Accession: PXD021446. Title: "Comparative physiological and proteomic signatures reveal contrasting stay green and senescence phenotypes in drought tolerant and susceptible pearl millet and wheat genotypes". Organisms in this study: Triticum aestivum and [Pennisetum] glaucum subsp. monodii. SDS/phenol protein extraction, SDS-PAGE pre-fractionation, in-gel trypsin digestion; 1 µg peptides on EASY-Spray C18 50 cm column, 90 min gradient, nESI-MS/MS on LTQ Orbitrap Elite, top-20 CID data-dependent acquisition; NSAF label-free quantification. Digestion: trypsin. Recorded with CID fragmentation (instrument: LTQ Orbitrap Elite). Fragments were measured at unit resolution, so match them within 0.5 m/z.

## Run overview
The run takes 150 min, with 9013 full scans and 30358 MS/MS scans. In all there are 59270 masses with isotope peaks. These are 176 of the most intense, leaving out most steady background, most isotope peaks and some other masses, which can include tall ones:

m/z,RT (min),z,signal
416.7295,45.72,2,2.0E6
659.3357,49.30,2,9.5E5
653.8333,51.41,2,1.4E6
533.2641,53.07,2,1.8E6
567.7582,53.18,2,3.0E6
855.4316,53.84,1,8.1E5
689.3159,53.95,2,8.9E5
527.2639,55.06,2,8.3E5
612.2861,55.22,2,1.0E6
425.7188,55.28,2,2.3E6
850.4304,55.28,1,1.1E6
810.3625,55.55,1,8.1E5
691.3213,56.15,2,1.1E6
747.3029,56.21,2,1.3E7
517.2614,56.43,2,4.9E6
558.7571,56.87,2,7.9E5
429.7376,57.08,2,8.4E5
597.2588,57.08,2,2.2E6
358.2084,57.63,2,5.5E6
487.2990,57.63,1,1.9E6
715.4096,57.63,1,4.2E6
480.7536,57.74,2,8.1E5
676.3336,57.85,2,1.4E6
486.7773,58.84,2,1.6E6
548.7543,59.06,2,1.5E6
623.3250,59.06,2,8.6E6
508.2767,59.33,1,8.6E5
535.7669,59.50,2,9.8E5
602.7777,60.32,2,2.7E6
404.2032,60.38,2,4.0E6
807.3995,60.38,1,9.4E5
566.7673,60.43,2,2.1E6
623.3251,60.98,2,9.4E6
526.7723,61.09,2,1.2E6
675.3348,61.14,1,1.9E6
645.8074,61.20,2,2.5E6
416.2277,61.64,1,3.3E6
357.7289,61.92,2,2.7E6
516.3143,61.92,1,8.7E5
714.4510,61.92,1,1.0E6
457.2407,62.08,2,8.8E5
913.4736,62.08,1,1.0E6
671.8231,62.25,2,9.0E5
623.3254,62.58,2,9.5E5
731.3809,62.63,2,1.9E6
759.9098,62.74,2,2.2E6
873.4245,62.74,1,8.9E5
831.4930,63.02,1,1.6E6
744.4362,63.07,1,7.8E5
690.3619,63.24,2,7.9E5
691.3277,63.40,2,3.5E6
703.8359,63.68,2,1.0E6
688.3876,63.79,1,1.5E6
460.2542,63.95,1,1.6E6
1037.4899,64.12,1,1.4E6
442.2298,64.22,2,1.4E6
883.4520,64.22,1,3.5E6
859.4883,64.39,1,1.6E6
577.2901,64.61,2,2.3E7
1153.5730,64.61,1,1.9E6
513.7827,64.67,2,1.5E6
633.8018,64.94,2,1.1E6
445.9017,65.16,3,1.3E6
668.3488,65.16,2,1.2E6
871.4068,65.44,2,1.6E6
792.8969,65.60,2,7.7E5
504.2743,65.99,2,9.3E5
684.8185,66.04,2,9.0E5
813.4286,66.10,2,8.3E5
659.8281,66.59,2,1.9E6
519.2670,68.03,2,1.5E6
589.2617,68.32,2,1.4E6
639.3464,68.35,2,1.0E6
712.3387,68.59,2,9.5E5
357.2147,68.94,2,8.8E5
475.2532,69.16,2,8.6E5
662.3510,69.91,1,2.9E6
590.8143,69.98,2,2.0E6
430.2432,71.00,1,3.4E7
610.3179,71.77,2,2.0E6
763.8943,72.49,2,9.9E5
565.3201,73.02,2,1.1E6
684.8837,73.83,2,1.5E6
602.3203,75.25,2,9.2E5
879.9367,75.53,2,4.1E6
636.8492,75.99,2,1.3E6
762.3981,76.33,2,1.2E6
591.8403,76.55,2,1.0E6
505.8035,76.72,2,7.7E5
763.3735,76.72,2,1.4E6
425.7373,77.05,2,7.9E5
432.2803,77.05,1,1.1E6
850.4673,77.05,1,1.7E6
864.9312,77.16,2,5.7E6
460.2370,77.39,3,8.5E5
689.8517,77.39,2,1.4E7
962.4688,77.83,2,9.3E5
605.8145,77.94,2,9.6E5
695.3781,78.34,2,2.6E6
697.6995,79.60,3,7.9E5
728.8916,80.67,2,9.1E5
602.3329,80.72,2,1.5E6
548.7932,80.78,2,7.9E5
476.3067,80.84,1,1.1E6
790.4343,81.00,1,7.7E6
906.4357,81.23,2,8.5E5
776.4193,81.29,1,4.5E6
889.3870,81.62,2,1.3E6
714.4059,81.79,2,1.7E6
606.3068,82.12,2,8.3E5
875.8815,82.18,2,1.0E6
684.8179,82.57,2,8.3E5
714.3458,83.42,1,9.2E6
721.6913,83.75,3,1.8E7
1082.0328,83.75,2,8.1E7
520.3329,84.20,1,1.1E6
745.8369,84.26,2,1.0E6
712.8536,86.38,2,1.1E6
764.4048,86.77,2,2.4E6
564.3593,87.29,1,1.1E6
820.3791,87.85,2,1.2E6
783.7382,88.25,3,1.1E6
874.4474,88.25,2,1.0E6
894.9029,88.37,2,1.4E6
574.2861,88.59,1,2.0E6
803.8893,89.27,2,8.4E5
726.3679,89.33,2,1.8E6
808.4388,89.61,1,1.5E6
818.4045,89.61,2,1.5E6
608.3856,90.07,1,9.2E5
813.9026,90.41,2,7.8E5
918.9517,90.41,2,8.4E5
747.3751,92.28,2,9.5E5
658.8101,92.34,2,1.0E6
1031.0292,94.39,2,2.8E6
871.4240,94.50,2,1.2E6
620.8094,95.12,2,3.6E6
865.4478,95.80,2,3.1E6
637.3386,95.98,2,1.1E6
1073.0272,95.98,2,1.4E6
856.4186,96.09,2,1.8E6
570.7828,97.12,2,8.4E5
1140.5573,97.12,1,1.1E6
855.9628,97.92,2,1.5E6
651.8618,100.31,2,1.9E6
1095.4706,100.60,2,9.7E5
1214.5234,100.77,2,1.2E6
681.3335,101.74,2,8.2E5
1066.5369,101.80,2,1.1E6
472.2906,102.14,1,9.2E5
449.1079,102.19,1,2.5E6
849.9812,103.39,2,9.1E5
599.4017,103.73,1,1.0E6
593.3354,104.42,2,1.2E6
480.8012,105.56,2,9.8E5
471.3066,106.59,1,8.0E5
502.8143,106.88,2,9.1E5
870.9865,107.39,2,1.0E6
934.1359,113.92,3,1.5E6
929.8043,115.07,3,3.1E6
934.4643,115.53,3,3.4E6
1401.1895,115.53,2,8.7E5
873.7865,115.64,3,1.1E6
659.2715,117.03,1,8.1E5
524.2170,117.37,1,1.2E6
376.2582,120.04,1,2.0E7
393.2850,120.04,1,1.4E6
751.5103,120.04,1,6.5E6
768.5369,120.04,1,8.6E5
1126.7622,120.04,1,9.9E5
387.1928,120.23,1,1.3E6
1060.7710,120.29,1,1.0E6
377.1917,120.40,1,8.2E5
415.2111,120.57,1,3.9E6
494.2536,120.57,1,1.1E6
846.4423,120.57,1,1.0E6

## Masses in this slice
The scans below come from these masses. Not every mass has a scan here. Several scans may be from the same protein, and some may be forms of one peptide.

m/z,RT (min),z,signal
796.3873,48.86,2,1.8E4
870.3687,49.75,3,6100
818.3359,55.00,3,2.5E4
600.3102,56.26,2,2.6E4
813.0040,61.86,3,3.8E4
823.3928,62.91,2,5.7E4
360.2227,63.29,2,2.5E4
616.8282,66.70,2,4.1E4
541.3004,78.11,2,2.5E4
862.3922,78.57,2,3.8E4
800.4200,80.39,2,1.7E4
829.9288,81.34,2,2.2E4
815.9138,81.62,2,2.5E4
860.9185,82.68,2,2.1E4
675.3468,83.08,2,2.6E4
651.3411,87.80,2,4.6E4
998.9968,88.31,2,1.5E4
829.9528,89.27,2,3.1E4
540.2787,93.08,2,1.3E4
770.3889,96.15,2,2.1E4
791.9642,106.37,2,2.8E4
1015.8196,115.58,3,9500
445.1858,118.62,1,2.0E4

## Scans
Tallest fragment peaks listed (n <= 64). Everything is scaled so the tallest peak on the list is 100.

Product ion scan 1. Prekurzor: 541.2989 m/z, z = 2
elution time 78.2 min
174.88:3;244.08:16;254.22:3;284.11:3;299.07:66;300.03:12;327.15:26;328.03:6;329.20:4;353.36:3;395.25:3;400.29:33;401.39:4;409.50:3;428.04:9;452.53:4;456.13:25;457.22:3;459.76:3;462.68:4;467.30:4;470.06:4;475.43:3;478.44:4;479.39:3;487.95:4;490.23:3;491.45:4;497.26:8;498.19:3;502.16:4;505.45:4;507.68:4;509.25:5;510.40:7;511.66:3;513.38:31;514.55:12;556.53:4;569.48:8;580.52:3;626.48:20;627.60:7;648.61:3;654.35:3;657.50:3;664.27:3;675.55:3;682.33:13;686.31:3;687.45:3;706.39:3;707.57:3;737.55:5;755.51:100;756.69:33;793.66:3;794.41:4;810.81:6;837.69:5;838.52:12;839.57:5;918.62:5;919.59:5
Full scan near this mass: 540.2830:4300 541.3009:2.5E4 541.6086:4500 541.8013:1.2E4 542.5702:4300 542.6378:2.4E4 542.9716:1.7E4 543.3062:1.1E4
Proposed sequence: YYEILGVPK 99%
Source protein: Uncharacterized protein (CFC21_073860, A0A9R1HM47, Triticum aestivum)
Peak identities: 244.08 (y2 +PK), 400.29 (y4 +GV), 513.38 (y5 +L), 626.48 (y6 +I), 755.51 (y7 +E), 918.62 (y8 +Y), 327.15 (b2 +YY), 456.13 (b3 +E), 682.33 (b5 +IL), 838.52 (b7 +GV), 737.55 (y7-H2O), 664.27 (b5-H2O), 299.07 (a2), 654.35 (a5), 401.39 (y4 iso1), 457.22 (b3 iso1), 514.55 (y5 iso1), 627.60 (y6 iso1), 756.69 (y7 iso1), 839.57 (b7 iso1)

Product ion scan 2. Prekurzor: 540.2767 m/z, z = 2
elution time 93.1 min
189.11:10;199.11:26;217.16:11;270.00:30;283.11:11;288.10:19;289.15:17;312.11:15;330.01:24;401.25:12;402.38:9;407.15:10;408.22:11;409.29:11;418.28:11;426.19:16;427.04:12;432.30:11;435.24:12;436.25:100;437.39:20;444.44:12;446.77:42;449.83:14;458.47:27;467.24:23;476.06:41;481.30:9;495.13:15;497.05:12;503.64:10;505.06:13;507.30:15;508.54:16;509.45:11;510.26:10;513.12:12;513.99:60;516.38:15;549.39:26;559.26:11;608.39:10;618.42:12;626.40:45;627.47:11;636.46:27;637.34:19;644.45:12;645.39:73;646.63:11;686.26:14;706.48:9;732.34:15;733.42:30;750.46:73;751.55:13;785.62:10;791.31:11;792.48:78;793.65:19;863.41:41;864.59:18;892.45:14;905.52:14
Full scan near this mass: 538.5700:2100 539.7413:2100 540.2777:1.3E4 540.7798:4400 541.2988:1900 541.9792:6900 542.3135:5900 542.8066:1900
Proposed sequence: [+42.0106]-SSLNSLFNR 98%
Source protein: IST1-like protein (LOC123070533, W5D5G7, Triticum aestivum)
Peak identities: 436.25 (y3 +FNR), 549.39 (y4 +L), 636.46 (y5 +S), 750.46 (y6 +N), 863.41 (y7 +L), 432.30 (y7²⁺), 476.06 (y8²⁺ +S), 217.16 (b2 +[+42.0106]-SS), 330.01 (b3 +L), 644.45 (b6 +NSL), 791.31 (b7 +F), 905.52 (b8 +N), 418.28 (y3-H2O), 199.11 (b2-H2O), 312.11 (b3-H2O), 426.19 (b4-H2O), 626.40 (b6-H2O), 189.11 (a2), 437.39 (y3 iso1), 627.47 (b6-H2O iso1), 751.55 (y6 iso1), 864.59 (y7 iso1)

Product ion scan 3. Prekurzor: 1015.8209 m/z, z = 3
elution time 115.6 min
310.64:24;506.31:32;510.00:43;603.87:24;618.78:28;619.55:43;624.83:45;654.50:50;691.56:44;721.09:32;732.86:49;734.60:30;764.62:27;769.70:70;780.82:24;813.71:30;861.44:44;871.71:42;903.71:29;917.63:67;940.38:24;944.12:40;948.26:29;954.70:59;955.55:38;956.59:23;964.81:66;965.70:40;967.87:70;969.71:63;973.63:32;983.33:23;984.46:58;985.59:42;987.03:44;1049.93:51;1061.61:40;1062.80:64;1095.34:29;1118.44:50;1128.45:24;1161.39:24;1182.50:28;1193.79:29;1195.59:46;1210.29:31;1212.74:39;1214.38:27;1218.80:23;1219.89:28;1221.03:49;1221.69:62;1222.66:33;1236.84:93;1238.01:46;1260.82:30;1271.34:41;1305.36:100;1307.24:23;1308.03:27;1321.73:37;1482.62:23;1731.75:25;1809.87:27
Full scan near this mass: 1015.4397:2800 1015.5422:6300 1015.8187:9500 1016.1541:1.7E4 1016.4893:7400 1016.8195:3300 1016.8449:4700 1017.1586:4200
Proposed sequence: unknown

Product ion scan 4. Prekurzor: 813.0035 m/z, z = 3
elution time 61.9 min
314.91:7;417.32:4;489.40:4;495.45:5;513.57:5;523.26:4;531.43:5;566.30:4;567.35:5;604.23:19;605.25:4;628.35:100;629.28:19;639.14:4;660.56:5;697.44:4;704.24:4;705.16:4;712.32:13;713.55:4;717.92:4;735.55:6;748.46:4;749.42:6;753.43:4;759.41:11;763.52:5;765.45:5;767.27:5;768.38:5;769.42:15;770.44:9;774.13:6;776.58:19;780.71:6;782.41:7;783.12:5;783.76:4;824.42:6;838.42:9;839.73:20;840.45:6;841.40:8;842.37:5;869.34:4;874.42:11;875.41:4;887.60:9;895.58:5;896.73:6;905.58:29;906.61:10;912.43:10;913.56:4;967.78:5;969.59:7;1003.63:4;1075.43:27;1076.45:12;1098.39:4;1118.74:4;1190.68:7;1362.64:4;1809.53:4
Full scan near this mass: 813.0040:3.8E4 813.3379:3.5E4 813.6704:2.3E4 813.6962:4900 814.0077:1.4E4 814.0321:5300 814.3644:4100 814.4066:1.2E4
Proposed sequence: QQQQAQEAYDEDEDMPGGGGQR 99%
Source protein: Uncharacterized protein (CFC21_073860, A0A9R1HM47, Triticum aestivum)
Peak identities: 417.32 (y4), 531.43 (y6 +GG), 628.35 (y7 +P), 314.91 (y7²⁺), 759.41 (y8 +M), 874.42 (y9 +D), 1362.64 (y13), 763.52 (y14²⁺ +Y), 712.32 (b6), 841.40 (b7 +E), 912.43 (b8 +A), 1075.43 (b9 +Y), 1190.68 (b10 +D), 717.92 (b12²⁺ +ED), 782.41 (b13²⁺ +E), 839.73 (b14²⁺ +D), 905.58 (b15²⁺ +M), 566.30 (b5-H2O), 567.35 (b5-NH3), 824.42 (b7-NH3), 629.28 (y7 iso1), 842.37 (b7 iso1), 875.41 (y9 iso1), 913.56 (b8 iso1), 1076.45 (b9 iso1)

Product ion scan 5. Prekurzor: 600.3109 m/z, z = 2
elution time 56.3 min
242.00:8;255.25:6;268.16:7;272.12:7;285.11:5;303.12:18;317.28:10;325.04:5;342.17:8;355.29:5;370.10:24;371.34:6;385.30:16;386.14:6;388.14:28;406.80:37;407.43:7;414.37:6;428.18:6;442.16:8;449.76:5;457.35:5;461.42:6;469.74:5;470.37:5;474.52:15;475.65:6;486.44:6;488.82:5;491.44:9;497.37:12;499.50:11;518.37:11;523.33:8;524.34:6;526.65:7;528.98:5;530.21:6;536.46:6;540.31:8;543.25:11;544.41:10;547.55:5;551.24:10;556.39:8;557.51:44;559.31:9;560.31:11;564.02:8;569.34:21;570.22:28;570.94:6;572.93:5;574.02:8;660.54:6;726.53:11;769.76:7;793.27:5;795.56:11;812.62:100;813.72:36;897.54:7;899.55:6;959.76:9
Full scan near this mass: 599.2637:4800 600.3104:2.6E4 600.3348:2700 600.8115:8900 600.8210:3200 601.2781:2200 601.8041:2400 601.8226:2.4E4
Proposed sequence: DSGGAPQLK[+43.0058]GAR 90%
Source protein: non-specific serine/threonine protein kinase (LOC123137274, A0A3B5Z0U1, Triticum aestivum)
Peak identities: 303.12 (y3 +GAR), 474.52 (y4 +K[+43.0058]), 812.62 (y7 +PQL), 406.80 (y7²⁺), 499.50 (y10²⁺ +GGA), 543.25 (y11²⁺ +S), 317.28 (b4), 388.14 (b5 +A), 726.53 (b8 +PQL), 897.54 (b9 +K[+43.0058]), 569.34 (y5-H2O), 795.56 (y7-NH3), 370.10 (b5-H2O), 475.65 (y4 iso1), 813.72 (y7 iso1)

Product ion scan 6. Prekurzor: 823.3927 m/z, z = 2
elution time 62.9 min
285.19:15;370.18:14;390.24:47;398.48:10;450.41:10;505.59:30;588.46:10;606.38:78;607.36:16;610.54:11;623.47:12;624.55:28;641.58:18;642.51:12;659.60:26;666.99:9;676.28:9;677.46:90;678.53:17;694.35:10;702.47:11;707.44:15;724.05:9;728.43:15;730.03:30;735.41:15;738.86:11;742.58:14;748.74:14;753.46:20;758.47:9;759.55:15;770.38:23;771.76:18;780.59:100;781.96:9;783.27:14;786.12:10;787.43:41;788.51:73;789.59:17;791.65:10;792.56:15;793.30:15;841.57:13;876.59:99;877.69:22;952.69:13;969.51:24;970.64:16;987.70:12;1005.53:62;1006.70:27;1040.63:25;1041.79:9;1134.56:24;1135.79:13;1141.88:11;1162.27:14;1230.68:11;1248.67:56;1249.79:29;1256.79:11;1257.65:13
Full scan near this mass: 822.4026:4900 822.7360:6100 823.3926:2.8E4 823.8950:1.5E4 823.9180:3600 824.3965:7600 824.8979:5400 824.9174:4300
Proposed sequence: GININEEAQATDGTGR 99%
Source protein: J domain-containing protein (LOC123097292, A0A3B6JJW3, Triticum aestivum)
Peak identities: 390.24 (y4), 505.59 (y5 +D), 606.38 (y6 +T), 677.46 (y7 +A), 876.59 (y9 +AQ), 1005.53 (y10 +E), 1134.56 (y11 +E), 1248.67 (y12 +N), 285.19 (b3 +GIN), 398.48 (b4 +I), 641.58 (b6 +NE), 770.38 (b7 +E), 841.57 (b8 +A), 969.51 (b9 +Q), 1040.63 (b10 +A), 1256.79 (b12 +TD), 588.46 (y6-H2O), 1230.68 (y12-H2O), 623.47 (b6-H2O), 753.46 (b7-NH3), 742.58 (a7), 607.36 (y6 iso1), 678.53 (y7 iso1), 877.69 (y9 iso1), 970.64 (b9 iso1), 1006.70 (y10 iso1), 1041.79 (b10 iso1), 1249.79 (y12 iso1)

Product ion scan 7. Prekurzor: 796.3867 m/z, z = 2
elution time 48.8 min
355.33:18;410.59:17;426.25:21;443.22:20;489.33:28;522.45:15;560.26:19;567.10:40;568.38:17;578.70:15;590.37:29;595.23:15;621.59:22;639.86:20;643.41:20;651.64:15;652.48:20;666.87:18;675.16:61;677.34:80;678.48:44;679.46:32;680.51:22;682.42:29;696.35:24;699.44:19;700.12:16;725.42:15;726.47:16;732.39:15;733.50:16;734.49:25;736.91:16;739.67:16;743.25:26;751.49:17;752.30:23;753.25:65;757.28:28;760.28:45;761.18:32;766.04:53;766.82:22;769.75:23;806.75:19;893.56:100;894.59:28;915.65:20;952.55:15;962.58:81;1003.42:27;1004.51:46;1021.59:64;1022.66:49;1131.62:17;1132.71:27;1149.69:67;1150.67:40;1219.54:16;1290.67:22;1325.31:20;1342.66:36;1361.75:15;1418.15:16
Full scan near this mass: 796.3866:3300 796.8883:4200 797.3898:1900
Proposed sequence: AEAK[+43.0058]QQSESTGSIGR 75%; [+43.0058]-AEAKQQSESTGSIGR 15%
Source protein: Exocyst complex component Sec10 (A0A3B6MPB9, Triticum aestivum)
Peak identities (best match): 489.33 (y5), 590.37 (y6 +T), 677.34 (y7 +S), 893.56 (y9 +SE), 1021.59 (y10 +Q), 1149.69 (y11 +Q), 696.35 (y13²⁺ +AK[+43.0058]), 443.22 (b4), 699.44 (b6 +QQ), 1004.51 (y10-NH3), 1131.62 (y11-H2O), 426.25 (b4-NH3), 682.42 (b6-NH3), 1342.66 (b13-H2O), 678.48 (y7 iso1), 894.59 (y9 iso1), 1022.66 (y10 iso1), 1150.67 (y11 iso1)

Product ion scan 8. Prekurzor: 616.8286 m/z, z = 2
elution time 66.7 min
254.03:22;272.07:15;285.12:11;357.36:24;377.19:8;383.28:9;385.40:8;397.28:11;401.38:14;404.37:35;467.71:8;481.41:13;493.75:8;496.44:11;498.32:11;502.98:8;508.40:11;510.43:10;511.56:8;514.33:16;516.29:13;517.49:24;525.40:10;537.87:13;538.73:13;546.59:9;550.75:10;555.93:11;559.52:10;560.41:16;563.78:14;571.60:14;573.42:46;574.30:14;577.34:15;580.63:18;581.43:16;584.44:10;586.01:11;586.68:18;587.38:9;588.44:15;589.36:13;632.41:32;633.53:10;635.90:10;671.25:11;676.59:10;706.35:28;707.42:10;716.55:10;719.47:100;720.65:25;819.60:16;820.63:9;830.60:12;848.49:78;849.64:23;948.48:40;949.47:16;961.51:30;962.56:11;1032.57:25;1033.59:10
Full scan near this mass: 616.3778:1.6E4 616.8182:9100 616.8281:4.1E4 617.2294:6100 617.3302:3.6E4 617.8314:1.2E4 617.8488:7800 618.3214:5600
Proposed sequence: ISALESDITQR 99%
Source protein: Uncharacterized protein (CFC21_102519, A0A9R1M5L8, Triticum aestivum)
Peak identities: 404.37 (y3 +TQR), 517.49 (y4 +I), 632.41 (y5 +D), 719.47 (y6 +S), 848.49 (y7 +E), 961.51 (y8 +L), 481.41 (y8²⁺), 1032.57 (y9 +A), 560.41 (y10²⁺ +S), 385.40 (b4), 514.33 (b5 +E), 496.44 (b5-H2O), 357.36 (a4), 573.42 (a6), 633.53 (y5 iso1), 720.65 (y6 iso1), 849.64 (y7 iso1), 962.56 (y8 iso1), 1033.59 (y9 iso1)

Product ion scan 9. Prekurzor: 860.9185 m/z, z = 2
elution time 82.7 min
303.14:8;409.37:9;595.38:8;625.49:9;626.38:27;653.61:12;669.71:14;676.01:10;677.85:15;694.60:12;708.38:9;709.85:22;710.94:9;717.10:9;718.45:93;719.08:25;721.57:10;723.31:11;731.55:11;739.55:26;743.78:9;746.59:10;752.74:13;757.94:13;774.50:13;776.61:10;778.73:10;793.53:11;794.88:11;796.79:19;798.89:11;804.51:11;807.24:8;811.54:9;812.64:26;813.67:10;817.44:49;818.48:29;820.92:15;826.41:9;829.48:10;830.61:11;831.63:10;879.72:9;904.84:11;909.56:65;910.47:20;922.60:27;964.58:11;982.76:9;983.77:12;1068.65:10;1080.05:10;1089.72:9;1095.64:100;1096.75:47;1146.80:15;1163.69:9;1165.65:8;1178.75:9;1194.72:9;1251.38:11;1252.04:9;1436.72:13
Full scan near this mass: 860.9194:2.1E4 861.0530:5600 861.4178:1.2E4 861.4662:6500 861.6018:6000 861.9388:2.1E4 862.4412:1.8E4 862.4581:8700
Proposed sequence: VGEPSGVWGINTDYAR 99%
Source protein: Phytocyanin domain-containing protein (LOC123083077, A0A3B6I537, Triticum aestivum)
Peak identities: 409.37 (y3 +YAR), 625.49 (y5 +TD), 739.55 (y6 +N), 909.56 (y8 +GI), 1095.64 (y9 +W), 1194.72 (y10 +V), 718.45 (y13²⁺ +PSG), 811.54 (y15²⁺ +GE), 626.38 (b7), 812.64 (b8 +W), 982.76 (b10 +GI), 964.58 (b10-H2O), 813.67 (b8 iso1), 910.47 (y8 iso1)

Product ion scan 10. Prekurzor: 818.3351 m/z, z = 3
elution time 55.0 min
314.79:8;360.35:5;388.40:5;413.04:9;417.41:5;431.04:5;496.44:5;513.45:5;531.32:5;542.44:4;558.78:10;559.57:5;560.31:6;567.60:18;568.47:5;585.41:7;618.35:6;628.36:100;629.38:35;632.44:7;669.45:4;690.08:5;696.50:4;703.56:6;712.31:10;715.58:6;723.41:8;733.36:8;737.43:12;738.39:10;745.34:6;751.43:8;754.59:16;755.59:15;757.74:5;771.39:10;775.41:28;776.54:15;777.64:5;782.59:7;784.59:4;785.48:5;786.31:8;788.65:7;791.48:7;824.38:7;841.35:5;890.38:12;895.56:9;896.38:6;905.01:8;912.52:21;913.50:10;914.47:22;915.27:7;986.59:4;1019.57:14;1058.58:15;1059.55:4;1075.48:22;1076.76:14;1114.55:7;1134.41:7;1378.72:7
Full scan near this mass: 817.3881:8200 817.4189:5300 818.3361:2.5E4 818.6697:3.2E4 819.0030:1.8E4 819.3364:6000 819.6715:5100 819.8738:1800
Against scan 4, the neutral mass is about 15.99 Da heavier. Recurring here: scan 4's b6, b7, b8, b9, b13²⁺, y6, y7 and y7²⁺. Shifted by that mass, divided by the ion's charge: scan 4's y8 to 775.41, y9 to 890.38, y14²⁺ to 771.39.
Proposed sequence: QQQQAQEAYDEDEDM[+15.9949]PGGGGQR 99%
Source protein: Uncharacterized protein (CFC21_073860, A0A9R1HM47, Triticum aestivum)
Peak identities: 360.35 (y3 +GQR), 531.32 (y6 +GGG), 628.36 (y7 +P), 314.79 (y7²⁺), 775.41 (y8 +M[+15.9949]), 388.40 (y8²⁺), 890.38 (y9 +D), 1134.41 (y11 +DE), 567.60 (y11²⁺), 632.44 (y12²⁺ +E), 771.39 (y14²⁺ +YD), 712.31 (b6), 841.35 (b7 +E), 912.52 (b8 +A), 1075.48 (b9 +Y), 782.59 (b13²⁺), 558.78 (y11-H2O²⁺), 824.38 (b7-NH3), 1058.58 (b9-NH3), 629.38 (y7 iso1), 776.54 (y8 iso1), 1059.55 (b9-NH3 iso1)

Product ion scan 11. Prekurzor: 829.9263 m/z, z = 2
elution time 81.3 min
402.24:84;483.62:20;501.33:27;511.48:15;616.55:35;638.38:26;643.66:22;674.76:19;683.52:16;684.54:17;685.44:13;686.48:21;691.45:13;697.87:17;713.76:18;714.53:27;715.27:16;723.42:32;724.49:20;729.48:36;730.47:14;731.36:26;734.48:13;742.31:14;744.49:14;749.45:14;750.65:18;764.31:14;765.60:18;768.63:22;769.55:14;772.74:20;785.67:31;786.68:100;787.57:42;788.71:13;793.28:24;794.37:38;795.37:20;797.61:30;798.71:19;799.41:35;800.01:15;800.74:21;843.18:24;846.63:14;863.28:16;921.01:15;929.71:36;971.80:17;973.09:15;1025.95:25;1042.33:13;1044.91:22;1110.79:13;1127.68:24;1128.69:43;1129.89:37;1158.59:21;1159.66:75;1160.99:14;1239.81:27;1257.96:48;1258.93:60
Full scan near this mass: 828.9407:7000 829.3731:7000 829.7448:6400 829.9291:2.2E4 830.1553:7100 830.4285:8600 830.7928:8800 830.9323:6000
Proposed sequence: VAETVDDLSLDVPSAK 99%
Source protein: MI domain-containing protein (CAMPLR22A2D_LOCUS3417, A0A9R1JGV8, Triticum aestivum)
Peak identities: 402.24 (y4), 501.33 (y5 +V), 616.55 (y6 +D), 729.48 (y7 +L), 929.71 (y9 +LS), 1159.66 (y11 +DD), 1258.93 (y12 +V), 1158.59 (b11), 1239.81 (b12-H2O)

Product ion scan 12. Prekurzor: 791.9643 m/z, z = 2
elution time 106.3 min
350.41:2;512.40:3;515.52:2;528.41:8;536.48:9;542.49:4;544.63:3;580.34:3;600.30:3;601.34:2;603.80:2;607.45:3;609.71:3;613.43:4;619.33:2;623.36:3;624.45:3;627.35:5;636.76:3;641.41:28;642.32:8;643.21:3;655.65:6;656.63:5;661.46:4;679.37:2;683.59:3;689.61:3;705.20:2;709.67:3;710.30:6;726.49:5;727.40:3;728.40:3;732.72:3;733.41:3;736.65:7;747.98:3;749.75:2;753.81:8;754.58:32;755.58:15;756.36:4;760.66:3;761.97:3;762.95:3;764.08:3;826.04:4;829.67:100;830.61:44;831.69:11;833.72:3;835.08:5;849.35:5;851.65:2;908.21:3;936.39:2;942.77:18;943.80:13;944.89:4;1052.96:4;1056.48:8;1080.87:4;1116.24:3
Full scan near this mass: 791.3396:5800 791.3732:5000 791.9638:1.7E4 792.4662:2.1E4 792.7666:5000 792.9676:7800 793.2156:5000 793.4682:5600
Proposed sequence: AIVDEILPPVFLTR 90%
Source protein: MI domain-containing protein (CAMPLR22A2D_LOCUS3417, A0A9R1JGV8, Triticum aestivum)
Peak identities: 536.48 (y4), 829.67 (y7 +PPV), 942.77 (y8 +L), 528.41 (b5), 641.41 (b6 +I), 754.58 (b7 +L), 851.65 (b8 +P), 736.65 (b7-H2O), 613.43 (a6), 642.32 (b6 iso1), 755.58 (b7 iso1), 830.61 (y7 iso1), 943.80 (y8 iso1)

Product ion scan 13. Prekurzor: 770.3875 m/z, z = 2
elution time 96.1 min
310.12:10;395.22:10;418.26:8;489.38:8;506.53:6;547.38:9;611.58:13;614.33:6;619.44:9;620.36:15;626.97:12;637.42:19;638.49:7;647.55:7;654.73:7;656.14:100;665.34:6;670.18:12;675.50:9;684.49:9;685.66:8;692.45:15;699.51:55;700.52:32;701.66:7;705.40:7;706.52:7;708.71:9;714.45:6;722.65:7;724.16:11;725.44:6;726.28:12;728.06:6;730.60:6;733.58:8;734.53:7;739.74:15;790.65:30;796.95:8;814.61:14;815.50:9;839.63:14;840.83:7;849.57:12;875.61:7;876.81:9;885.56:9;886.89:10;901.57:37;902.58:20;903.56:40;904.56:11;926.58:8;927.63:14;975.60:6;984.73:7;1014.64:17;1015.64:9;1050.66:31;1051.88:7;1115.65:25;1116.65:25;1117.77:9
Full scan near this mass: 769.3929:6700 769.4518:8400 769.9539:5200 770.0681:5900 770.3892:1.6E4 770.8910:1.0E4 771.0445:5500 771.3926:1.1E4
Proposed sequence: DNPYFLDSVASIAK 99%
Source protein: Methyltransferase (LOC123126859, A0A3B5YYC7, Triticum aestivum)
Peak identities: 418.26 (y4), 489.38 (y5 +A), 675.50 (y7 +SV), 790.65 (y8 +D), 903.56 (y9 +L), 1050.66 (y10 +F), 656.14 (y12²⁺ +PY), 637.42 (b5), 885.56 (y9-H2O), 310.12 (b3-NH3), 619.44 (b5-H2O), 620.36 (b5-NH3), 733.58 (b6-NH3), 638.49 (b5 iso1), 904.56 (y9 iso1)

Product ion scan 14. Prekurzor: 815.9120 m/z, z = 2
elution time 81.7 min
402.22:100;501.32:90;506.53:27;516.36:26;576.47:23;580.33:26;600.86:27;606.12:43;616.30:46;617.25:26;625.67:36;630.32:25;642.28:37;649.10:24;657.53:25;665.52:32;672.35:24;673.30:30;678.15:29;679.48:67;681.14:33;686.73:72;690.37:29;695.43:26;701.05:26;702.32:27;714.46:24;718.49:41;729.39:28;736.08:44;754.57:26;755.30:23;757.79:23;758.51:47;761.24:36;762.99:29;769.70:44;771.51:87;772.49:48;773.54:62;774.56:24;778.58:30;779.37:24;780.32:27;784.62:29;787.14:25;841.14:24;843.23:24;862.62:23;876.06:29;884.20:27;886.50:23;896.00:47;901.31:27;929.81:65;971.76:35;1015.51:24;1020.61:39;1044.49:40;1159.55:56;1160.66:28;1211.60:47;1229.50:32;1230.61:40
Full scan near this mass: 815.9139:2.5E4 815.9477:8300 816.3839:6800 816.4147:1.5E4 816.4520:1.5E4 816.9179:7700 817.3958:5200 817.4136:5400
Proposed sequence: VADSVDDLSLDVPSAK 99%
Source protein: a variant or close relative of MI domain-containing protein (CAMPLR22A2D_LOCUS3417, A0A9R1JGV8, Triticum aestivum)
Peak identities: 402.22 (y4), 501.32 (y5 +V), 616.30 (y6 +D), 729.39 (y7 +L), 1044.49 (y10 +DLS), 1159.55 (y11 +D), 580.33 (y11²⁺), 673.30 (y13²⁺ +SV), 702.32 (b7), 1015.51 (b10 +LSL), 1229.50 (b12 +DV), 1211.60 (b12-H2O), 1160.66 (y11 iso1)

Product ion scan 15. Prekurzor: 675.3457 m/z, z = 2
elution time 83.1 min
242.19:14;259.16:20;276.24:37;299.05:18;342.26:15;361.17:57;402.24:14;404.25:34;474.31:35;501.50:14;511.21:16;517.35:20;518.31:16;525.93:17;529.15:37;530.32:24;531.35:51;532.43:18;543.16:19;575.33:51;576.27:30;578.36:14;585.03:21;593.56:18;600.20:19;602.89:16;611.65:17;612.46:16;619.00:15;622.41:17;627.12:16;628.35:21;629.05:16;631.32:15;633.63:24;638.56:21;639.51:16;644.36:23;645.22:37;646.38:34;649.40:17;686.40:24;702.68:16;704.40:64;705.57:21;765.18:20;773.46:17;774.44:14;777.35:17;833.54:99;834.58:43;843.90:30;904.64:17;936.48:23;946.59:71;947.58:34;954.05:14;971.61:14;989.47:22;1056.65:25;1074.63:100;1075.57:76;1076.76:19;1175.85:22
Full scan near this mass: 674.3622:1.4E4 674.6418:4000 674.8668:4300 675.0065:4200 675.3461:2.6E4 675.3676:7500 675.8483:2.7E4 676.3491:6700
Proposed sequence: FQQLEETLWR 99%
Source protein: non-specific serine/threonine protein kinase (LOC123137274, A0A3B5Z0U1, Triticum aestivum)
Peak identities: 361.17 (y2 +WR), 474.31 (y3 +L), 575.33 (y4 +T), 704.40 (y5 +E), 833.54 (y6 +E), 946.59 (y7 +L), 1074.63 (y8 +Q), 276.24 (b2 +FQ), 404.25 (b3 +Q), 517.35 (b4 +L), 989.47 (b8), 686.40 (y5-H2O), 1056.65 (y8-H2O), 259.16 (b2-NH3), 628.35 (b5-H2O), 971.61 (b8-H2O), 705.57 (y5 iso1), 834.58 (y6 iso1), 947.58 (y7 iso1), 1075.57 (y8 iso1)

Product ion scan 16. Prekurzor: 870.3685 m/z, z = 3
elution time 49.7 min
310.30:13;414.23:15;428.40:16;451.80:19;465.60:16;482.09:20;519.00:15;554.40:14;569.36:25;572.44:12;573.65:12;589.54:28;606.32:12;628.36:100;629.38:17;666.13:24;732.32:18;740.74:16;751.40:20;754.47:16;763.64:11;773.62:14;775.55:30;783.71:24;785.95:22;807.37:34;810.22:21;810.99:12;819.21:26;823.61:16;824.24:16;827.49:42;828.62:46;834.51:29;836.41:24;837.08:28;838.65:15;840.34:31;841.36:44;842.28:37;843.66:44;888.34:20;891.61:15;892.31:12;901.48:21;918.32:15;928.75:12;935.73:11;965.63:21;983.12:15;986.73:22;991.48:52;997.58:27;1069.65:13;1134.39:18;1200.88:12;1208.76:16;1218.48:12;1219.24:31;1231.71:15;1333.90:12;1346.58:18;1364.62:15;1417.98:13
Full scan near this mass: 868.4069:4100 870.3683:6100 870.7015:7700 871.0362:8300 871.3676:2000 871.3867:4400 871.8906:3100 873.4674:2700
Relative to scan 10, the neutral mass is about 156.10 Da heavier. Shared peaks include scan 10's y7, y8 and y11. Moved by the same mass: that scan's b7 to 997.58 (b8 here), b9 to 1231.71 (b10 here).
Proposed sequence: RQQQQAQEAYDEDEDM[+15.9949]PGGGGQR 90%
Source protein: Uncharacterized protein (CFC21_073860, A0A9R1HM47, Triticum aestivum)
Peak identities: 628.36 (y7), 775.55 (y8 +M[+15.9949]), 1134.39 (y11 +DED), 935.73 (y17²⁺), 997.58 (b8), 1231.71 (b10 +AY), 1346.58 (b11 +D), 918.32 (b15²⁺), 991.48 (b16²⁺ +M[+15.9949]), 629.38 (y7 iso1)

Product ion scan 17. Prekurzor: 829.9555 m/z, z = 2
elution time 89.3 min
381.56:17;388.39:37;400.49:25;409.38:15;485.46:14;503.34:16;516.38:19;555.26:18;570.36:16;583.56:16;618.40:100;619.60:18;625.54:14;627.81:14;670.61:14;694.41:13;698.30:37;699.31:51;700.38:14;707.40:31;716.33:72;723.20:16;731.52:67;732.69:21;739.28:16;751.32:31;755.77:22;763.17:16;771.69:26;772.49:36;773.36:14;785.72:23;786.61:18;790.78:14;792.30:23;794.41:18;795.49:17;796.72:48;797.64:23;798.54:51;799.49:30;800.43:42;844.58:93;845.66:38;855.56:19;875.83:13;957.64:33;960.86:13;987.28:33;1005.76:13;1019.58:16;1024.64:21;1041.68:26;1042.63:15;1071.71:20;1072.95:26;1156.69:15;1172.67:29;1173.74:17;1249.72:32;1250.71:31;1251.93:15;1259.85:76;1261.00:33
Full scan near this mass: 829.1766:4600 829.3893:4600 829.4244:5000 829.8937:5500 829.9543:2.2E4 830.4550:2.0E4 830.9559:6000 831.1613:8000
Proposed sequence: DIK[+43.0058]STNILLDENLK 80%; [+43.0058]-DIKSTNILLDENLK 10%
Source protein: non-specific serine/threonine protein kinase (LOC123137274, A0A3B5Z0U1, Triticum aestivum)
Peak identities (best match): 503.34 (y4), 618.40 (y5 +D), 731.52 (y6 +L), 844.58 (y7 +L), 957.64 (y8 +I), 1071.71 (y9 +N), 1172.67 (y10 +T), 1259.85 (y11 +S), 772.49 (y13²⁺ +IK[+43.0058]), 1041.68 (b9), 1156.69 (b10 +D), 570.36 (b5-H2O), 1024.64 (b9-NH3), 619.60 (y5 iso1), 732.69 (y6 iso1), 845.66 (y7 iso1), 1042.63 (b9 iso1), 1173.74 (y10 iso1), 1261.00 (y11 iso1)

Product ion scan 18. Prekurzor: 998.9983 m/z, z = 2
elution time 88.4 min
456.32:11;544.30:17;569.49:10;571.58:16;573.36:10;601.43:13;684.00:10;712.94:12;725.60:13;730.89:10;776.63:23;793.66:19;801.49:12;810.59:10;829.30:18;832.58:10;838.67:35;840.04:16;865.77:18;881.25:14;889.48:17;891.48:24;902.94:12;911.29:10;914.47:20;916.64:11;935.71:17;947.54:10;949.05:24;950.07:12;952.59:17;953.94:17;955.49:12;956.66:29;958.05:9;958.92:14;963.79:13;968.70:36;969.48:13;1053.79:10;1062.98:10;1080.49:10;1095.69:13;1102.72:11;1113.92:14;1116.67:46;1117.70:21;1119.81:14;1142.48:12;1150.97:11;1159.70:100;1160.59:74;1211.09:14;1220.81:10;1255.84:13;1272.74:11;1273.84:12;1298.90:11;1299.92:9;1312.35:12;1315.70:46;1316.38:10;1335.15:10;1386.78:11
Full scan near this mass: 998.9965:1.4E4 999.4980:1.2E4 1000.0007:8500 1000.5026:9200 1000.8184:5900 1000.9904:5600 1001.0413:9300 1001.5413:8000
Proposed sequence: YYEILGVPK[+43.0058]DASQDDLK 35%
Source protein: Uncharacterized protein (CFC21_073860, A0A9R1HM47, Triticum aestivum), if the peptide is right
Peak identities: 776.63 (y7), 891.48 (y8 +D), 1159.70 (y10 +PK[+43.0058]), 1315.70 (y12 +GV), 456.32 (b3 +YYE), 569.49 (b4 +I), 838.67 (b7 +LGV), 935.71 (b8 +P), 601.43 (y5-NH3), 810.59 (a7), 1160.59 (y10 iso1)

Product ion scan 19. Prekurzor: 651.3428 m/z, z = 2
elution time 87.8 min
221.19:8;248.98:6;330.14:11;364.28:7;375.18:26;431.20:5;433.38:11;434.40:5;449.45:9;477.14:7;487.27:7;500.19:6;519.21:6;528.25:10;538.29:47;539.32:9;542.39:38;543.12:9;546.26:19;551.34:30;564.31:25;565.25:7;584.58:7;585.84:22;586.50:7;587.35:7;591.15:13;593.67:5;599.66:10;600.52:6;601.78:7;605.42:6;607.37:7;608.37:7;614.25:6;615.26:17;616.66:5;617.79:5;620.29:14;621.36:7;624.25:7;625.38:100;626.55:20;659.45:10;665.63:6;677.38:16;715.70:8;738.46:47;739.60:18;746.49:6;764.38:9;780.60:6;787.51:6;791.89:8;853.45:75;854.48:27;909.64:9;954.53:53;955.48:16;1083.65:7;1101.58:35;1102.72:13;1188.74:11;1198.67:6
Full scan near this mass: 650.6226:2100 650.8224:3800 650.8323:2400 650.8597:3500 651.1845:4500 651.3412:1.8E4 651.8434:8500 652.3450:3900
Proposed sequence: LSFTDLSYTVR 99%
Source protein: ABC transporter G family member 5 (LOC123106656, A0A3B6KCF7, Triticum aestivum)
Peak identities: 375.18 (y3 +TVR), 538.29 (y4 +Y), 625.38 (y5 +S), 738.46 (y6 +L), 853.45 (y7 +D), 954.53 (y8 +T), 1101.58 (y9 +F), 551.34 (y9²⁺), 1188.74 (y10 +S), 449.45 (b4), 564.31 (b5 +D), 677.38 (b6 +L), 764.38 (b7 +S), 607.37 (y5-H2O), 1083.65 (y9-H2O), 542.39 (y9-H2O²⁺), 585.84 (y10-H2O²⁺), 330.14 (b3-H2O), 431.20 (b4-H2O), 546.26 (b5-H2O), 659.45 (b6-H2O), 746.49 (b7-H2O), 539.32 (y4 iso1), 565.25 (b5 iso1), 626.55 (y5 iso1), 739.60 (y6 iso1), 854.48 (y7 iso1), 955.48 (y8 iso1), 1102.72 (y9 iso1)

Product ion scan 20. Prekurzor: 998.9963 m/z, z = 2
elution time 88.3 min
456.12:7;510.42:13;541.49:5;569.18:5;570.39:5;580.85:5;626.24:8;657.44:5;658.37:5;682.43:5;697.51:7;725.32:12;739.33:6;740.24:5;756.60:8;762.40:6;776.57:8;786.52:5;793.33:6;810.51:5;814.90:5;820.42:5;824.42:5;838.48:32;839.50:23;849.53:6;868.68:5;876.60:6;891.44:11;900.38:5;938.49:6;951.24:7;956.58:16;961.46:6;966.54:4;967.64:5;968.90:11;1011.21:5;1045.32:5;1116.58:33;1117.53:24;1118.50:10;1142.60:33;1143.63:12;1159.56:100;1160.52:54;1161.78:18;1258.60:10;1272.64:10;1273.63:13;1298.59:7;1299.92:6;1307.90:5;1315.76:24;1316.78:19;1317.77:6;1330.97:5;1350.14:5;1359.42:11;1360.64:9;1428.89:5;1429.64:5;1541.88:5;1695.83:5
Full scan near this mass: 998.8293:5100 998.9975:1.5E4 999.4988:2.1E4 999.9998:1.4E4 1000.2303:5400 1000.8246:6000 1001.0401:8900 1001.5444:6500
Proposed sequence: YYEILGVPK[+43.0058]DASQDDLK 40%
Source protein: Uncharacterized protein (CFC21_073860, A0A9R1HM47, Triticum aestivum), if the peptide is right
Peak identities: 776.57 (y7), 891.44 (y8 +D), 1159.56 (y10 +PK[+43.0058]), 1258.60 (y11 +V), 1315.76 (y12 +G), 658.37 (y12²⁺), 1428.89 (y13 +L), 1541.88 (y14 +I), 456.12 (b3 +YYE), 569.18 (b4 +I), 682.43 (b5 +L), 739.33 (b6 +G), 838.48 (b7 +V), 1142.60 (y10-NH3), 1298.59 (y12-NH3), 820.42 (b7-H2O), 541.49 (a4), 810.51 (a7), 1143.63 (y10-NH3 iso1), 1160.52 (y10 iso1), 1316.78 (y12 iso1)

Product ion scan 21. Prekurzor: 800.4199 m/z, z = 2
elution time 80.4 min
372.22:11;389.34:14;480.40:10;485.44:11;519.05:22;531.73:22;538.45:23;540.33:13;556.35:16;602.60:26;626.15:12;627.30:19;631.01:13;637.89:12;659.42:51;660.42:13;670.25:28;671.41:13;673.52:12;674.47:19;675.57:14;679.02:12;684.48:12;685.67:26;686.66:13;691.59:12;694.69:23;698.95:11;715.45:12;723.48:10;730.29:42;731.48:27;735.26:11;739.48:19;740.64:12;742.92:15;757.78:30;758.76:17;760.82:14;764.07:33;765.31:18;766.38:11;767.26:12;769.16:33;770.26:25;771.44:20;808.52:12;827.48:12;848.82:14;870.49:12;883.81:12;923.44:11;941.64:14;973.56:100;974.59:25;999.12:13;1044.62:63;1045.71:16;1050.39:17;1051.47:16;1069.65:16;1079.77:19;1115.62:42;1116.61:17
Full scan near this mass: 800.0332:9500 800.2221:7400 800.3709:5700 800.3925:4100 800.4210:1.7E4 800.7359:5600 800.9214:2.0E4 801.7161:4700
Proposed sequence: EELLAAGDAAGAAALTR 99%
Source protein: Acetyltransferase (LOC123083066, A0A3B6I125, Triticum aestivum)
Peak identities: 389.34 (y3 +LTR), 602.60 (y6 +AAA), 659.42 (y7 +G), 730.29 (y8 +A), 973.56 (y11 +GDA), 1044.62 (y12 +A), 1115.62 (y13 +A), 372.22 (b3 +EEL), 485.44 (b4 +L), 556.35 (b5 +A), 627.30 (b6 +A), 684.48 (b7 +G), 870.49 (b9 +DA), 941.64 (b10 +A), 1069.65 (b12 +GA), 538.45 (b5-H2O), 923.44 (b10-H2O), 660.42 (y7 iso1), 974.59 (y11 iso1), 1045.71 (y12 iso1), 1116.61 (y13 iso1)

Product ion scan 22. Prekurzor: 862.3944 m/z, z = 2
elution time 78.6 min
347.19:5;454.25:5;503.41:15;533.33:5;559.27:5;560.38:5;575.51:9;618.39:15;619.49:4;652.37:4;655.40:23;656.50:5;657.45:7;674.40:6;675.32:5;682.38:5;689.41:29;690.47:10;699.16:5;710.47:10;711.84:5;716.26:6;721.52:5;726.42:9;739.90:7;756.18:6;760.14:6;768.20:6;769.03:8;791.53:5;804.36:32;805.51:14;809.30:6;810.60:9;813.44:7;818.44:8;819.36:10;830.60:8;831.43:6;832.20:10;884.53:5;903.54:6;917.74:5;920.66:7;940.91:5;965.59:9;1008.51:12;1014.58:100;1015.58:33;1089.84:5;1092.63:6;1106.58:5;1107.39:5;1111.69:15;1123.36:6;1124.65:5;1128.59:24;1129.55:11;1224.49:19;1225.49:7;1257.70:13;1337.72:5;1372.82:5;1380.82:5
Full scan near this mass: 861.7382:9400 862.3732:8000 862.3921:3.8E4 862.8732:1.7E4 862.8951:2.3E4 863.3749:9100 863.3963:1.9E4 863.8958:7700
Proposed sequence: STYDENPLDADNLTR 99%
Source protein: Mitochondrial import receptor subunit TOM20 (LOC123063116, A0A3B6ESQ6, Triticum aestivum)
Peak identities: 503.41 (y4), 618.39 (y5 +D), 689.41 (y6 +A), 804.36 (y7 +D), 1014.58 (y9 +PL), 1128.59 (y10 +N), 1257.70 (y11 +E), 1372.82 (y12 +D), 710.47 (b6), 1106.58 (b10), 1111.69 (y10-NH3), 903.54 (b8-NH3), 682.38 (a6), 619.49 (y5 iso1), 690.47 (y6 iso1), 805.51 (y7 iso1), 1015.58 (y9 iso1), 1129.55 (y10 iso1)

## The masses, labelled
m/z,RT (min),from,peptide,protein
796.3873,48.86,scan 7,AEAK[+43.0058]QQSESTGSIGR (site uncertain),Exocyst complex component Sec10 (A0A3B6MPB9)
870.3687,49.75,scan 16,RQQQQAQEAYDEDEDM[+15.9949]PGGGGQR,Uncharacterized protein (A0A9R1HM47)
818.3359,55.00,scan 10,QQQQAQEAYDEDEDM[+15.9949]PGGGGQR,Uncharacterized protein (A0A9R1HM47)
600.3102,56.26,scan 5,DSGGAPQLK[+43.0058]GAR,non-specific serine/threonine protein kinase (A0A3B5Z0U1)
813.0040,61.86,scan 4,QQQQAQEAYDEDEDMPGGGGQR,Uncharacterized protein (A0A9R1HM47)
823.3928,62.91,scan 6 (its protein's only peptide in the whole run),GININEEAQATDGTGR,J domain-containing protein (A0A3B6JJW3) (rests on one peptide)
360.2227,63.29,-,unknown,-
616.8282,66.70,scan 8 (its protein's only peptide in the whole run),ISALESDITQR,Uncharacterized protein (A0A9R1M5L8) (rests on one peptide)
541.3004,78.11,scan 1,YYEILGVPK,Uncharacterized protein (A0A9R1HM47)
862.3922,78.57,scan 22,STYDENPLDADNLTR,Mitochondrial import receptor subunit TOM20 (A0A3B6ESQ6)
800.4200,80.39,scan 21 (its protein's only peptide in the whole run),EELLAAGDAAGAAALTR,Acetyltransferase (A0A3B6I125) (rests on one peptide)
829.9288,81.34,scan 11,VAETVDDLSLDVPSAK,MI domain-containing protein (A0A9R1JGV8)
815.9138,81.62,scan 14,VADSVDDLSLDVPSAK,a variant or close relative of MI domain-containing protein (A0A9R1JGV8)
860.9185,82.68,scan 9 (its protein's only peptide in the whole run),VGEPSGVWGINTDYAR,Phytocyanin domain-containing protein (A0A3B6I537) (rests on one peptide)
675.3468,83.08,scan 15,FQQLEETLWR,non-specific serine/threonine protein kinase (A0A3B5Z0U1)
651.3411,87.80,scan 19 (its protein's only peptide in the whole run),LSFTDLSYTVR,ABC transporter G family member 5 (A0A3B6KCF7) (rests on one peptide)
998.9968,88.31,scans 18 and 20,YYEILGVPK[+43.0058]DASQDDLK (only a guess),"Uncharacterized protein (A0A9R1HM47), if the peptide is right"
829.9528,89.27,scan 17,DIK[+43.0058]STNILLDENLK (site uncertain),non-specific serine/threonine protein kinase (A0A3B5Z0U1)
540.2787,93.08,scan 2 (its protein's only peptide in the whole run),[+42.0106]-SSLNSLFNR,IST1-like protein (W5D5G7) (rests on one peptide)
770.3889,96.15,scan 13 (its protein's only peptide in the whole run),DNPYFLDSVASIAK,Methyltransferase (A0A3B5YYC7) (rests on one peptide)
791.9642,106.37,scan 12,AIVDEILPPVFLTR,MI domain-containing protein (A0A9R1JGV8)
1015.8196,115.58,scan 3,unknown,-
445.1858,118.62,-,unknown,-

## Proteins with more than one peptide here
- Scans 1, 4, 10 and 16: 3 peptides of Uncharacterized protein (CFC21_073860, A0A9R1HM47, Triticum aestivum). These scans cover residues 15-23 and 393-415 of its 421 residues. Scans 18 and 20 may belong here too.
- Scans 5, 15 and 17: 3 peptides of non-specific serine/threonine protein kinase (LOC123137274, A0A3B5Z0U1, Triticum aestivum). These scans cover residues 463-472, 607-618 and 755-768 of its 964 residues.
- Scans 11, 12 and 14: 3 peptides of MI domain-containing protein (CAMPLR22A2D_LOCUS3417, A0A9R1JGV8, Triticum aestivum) or of its close relatives.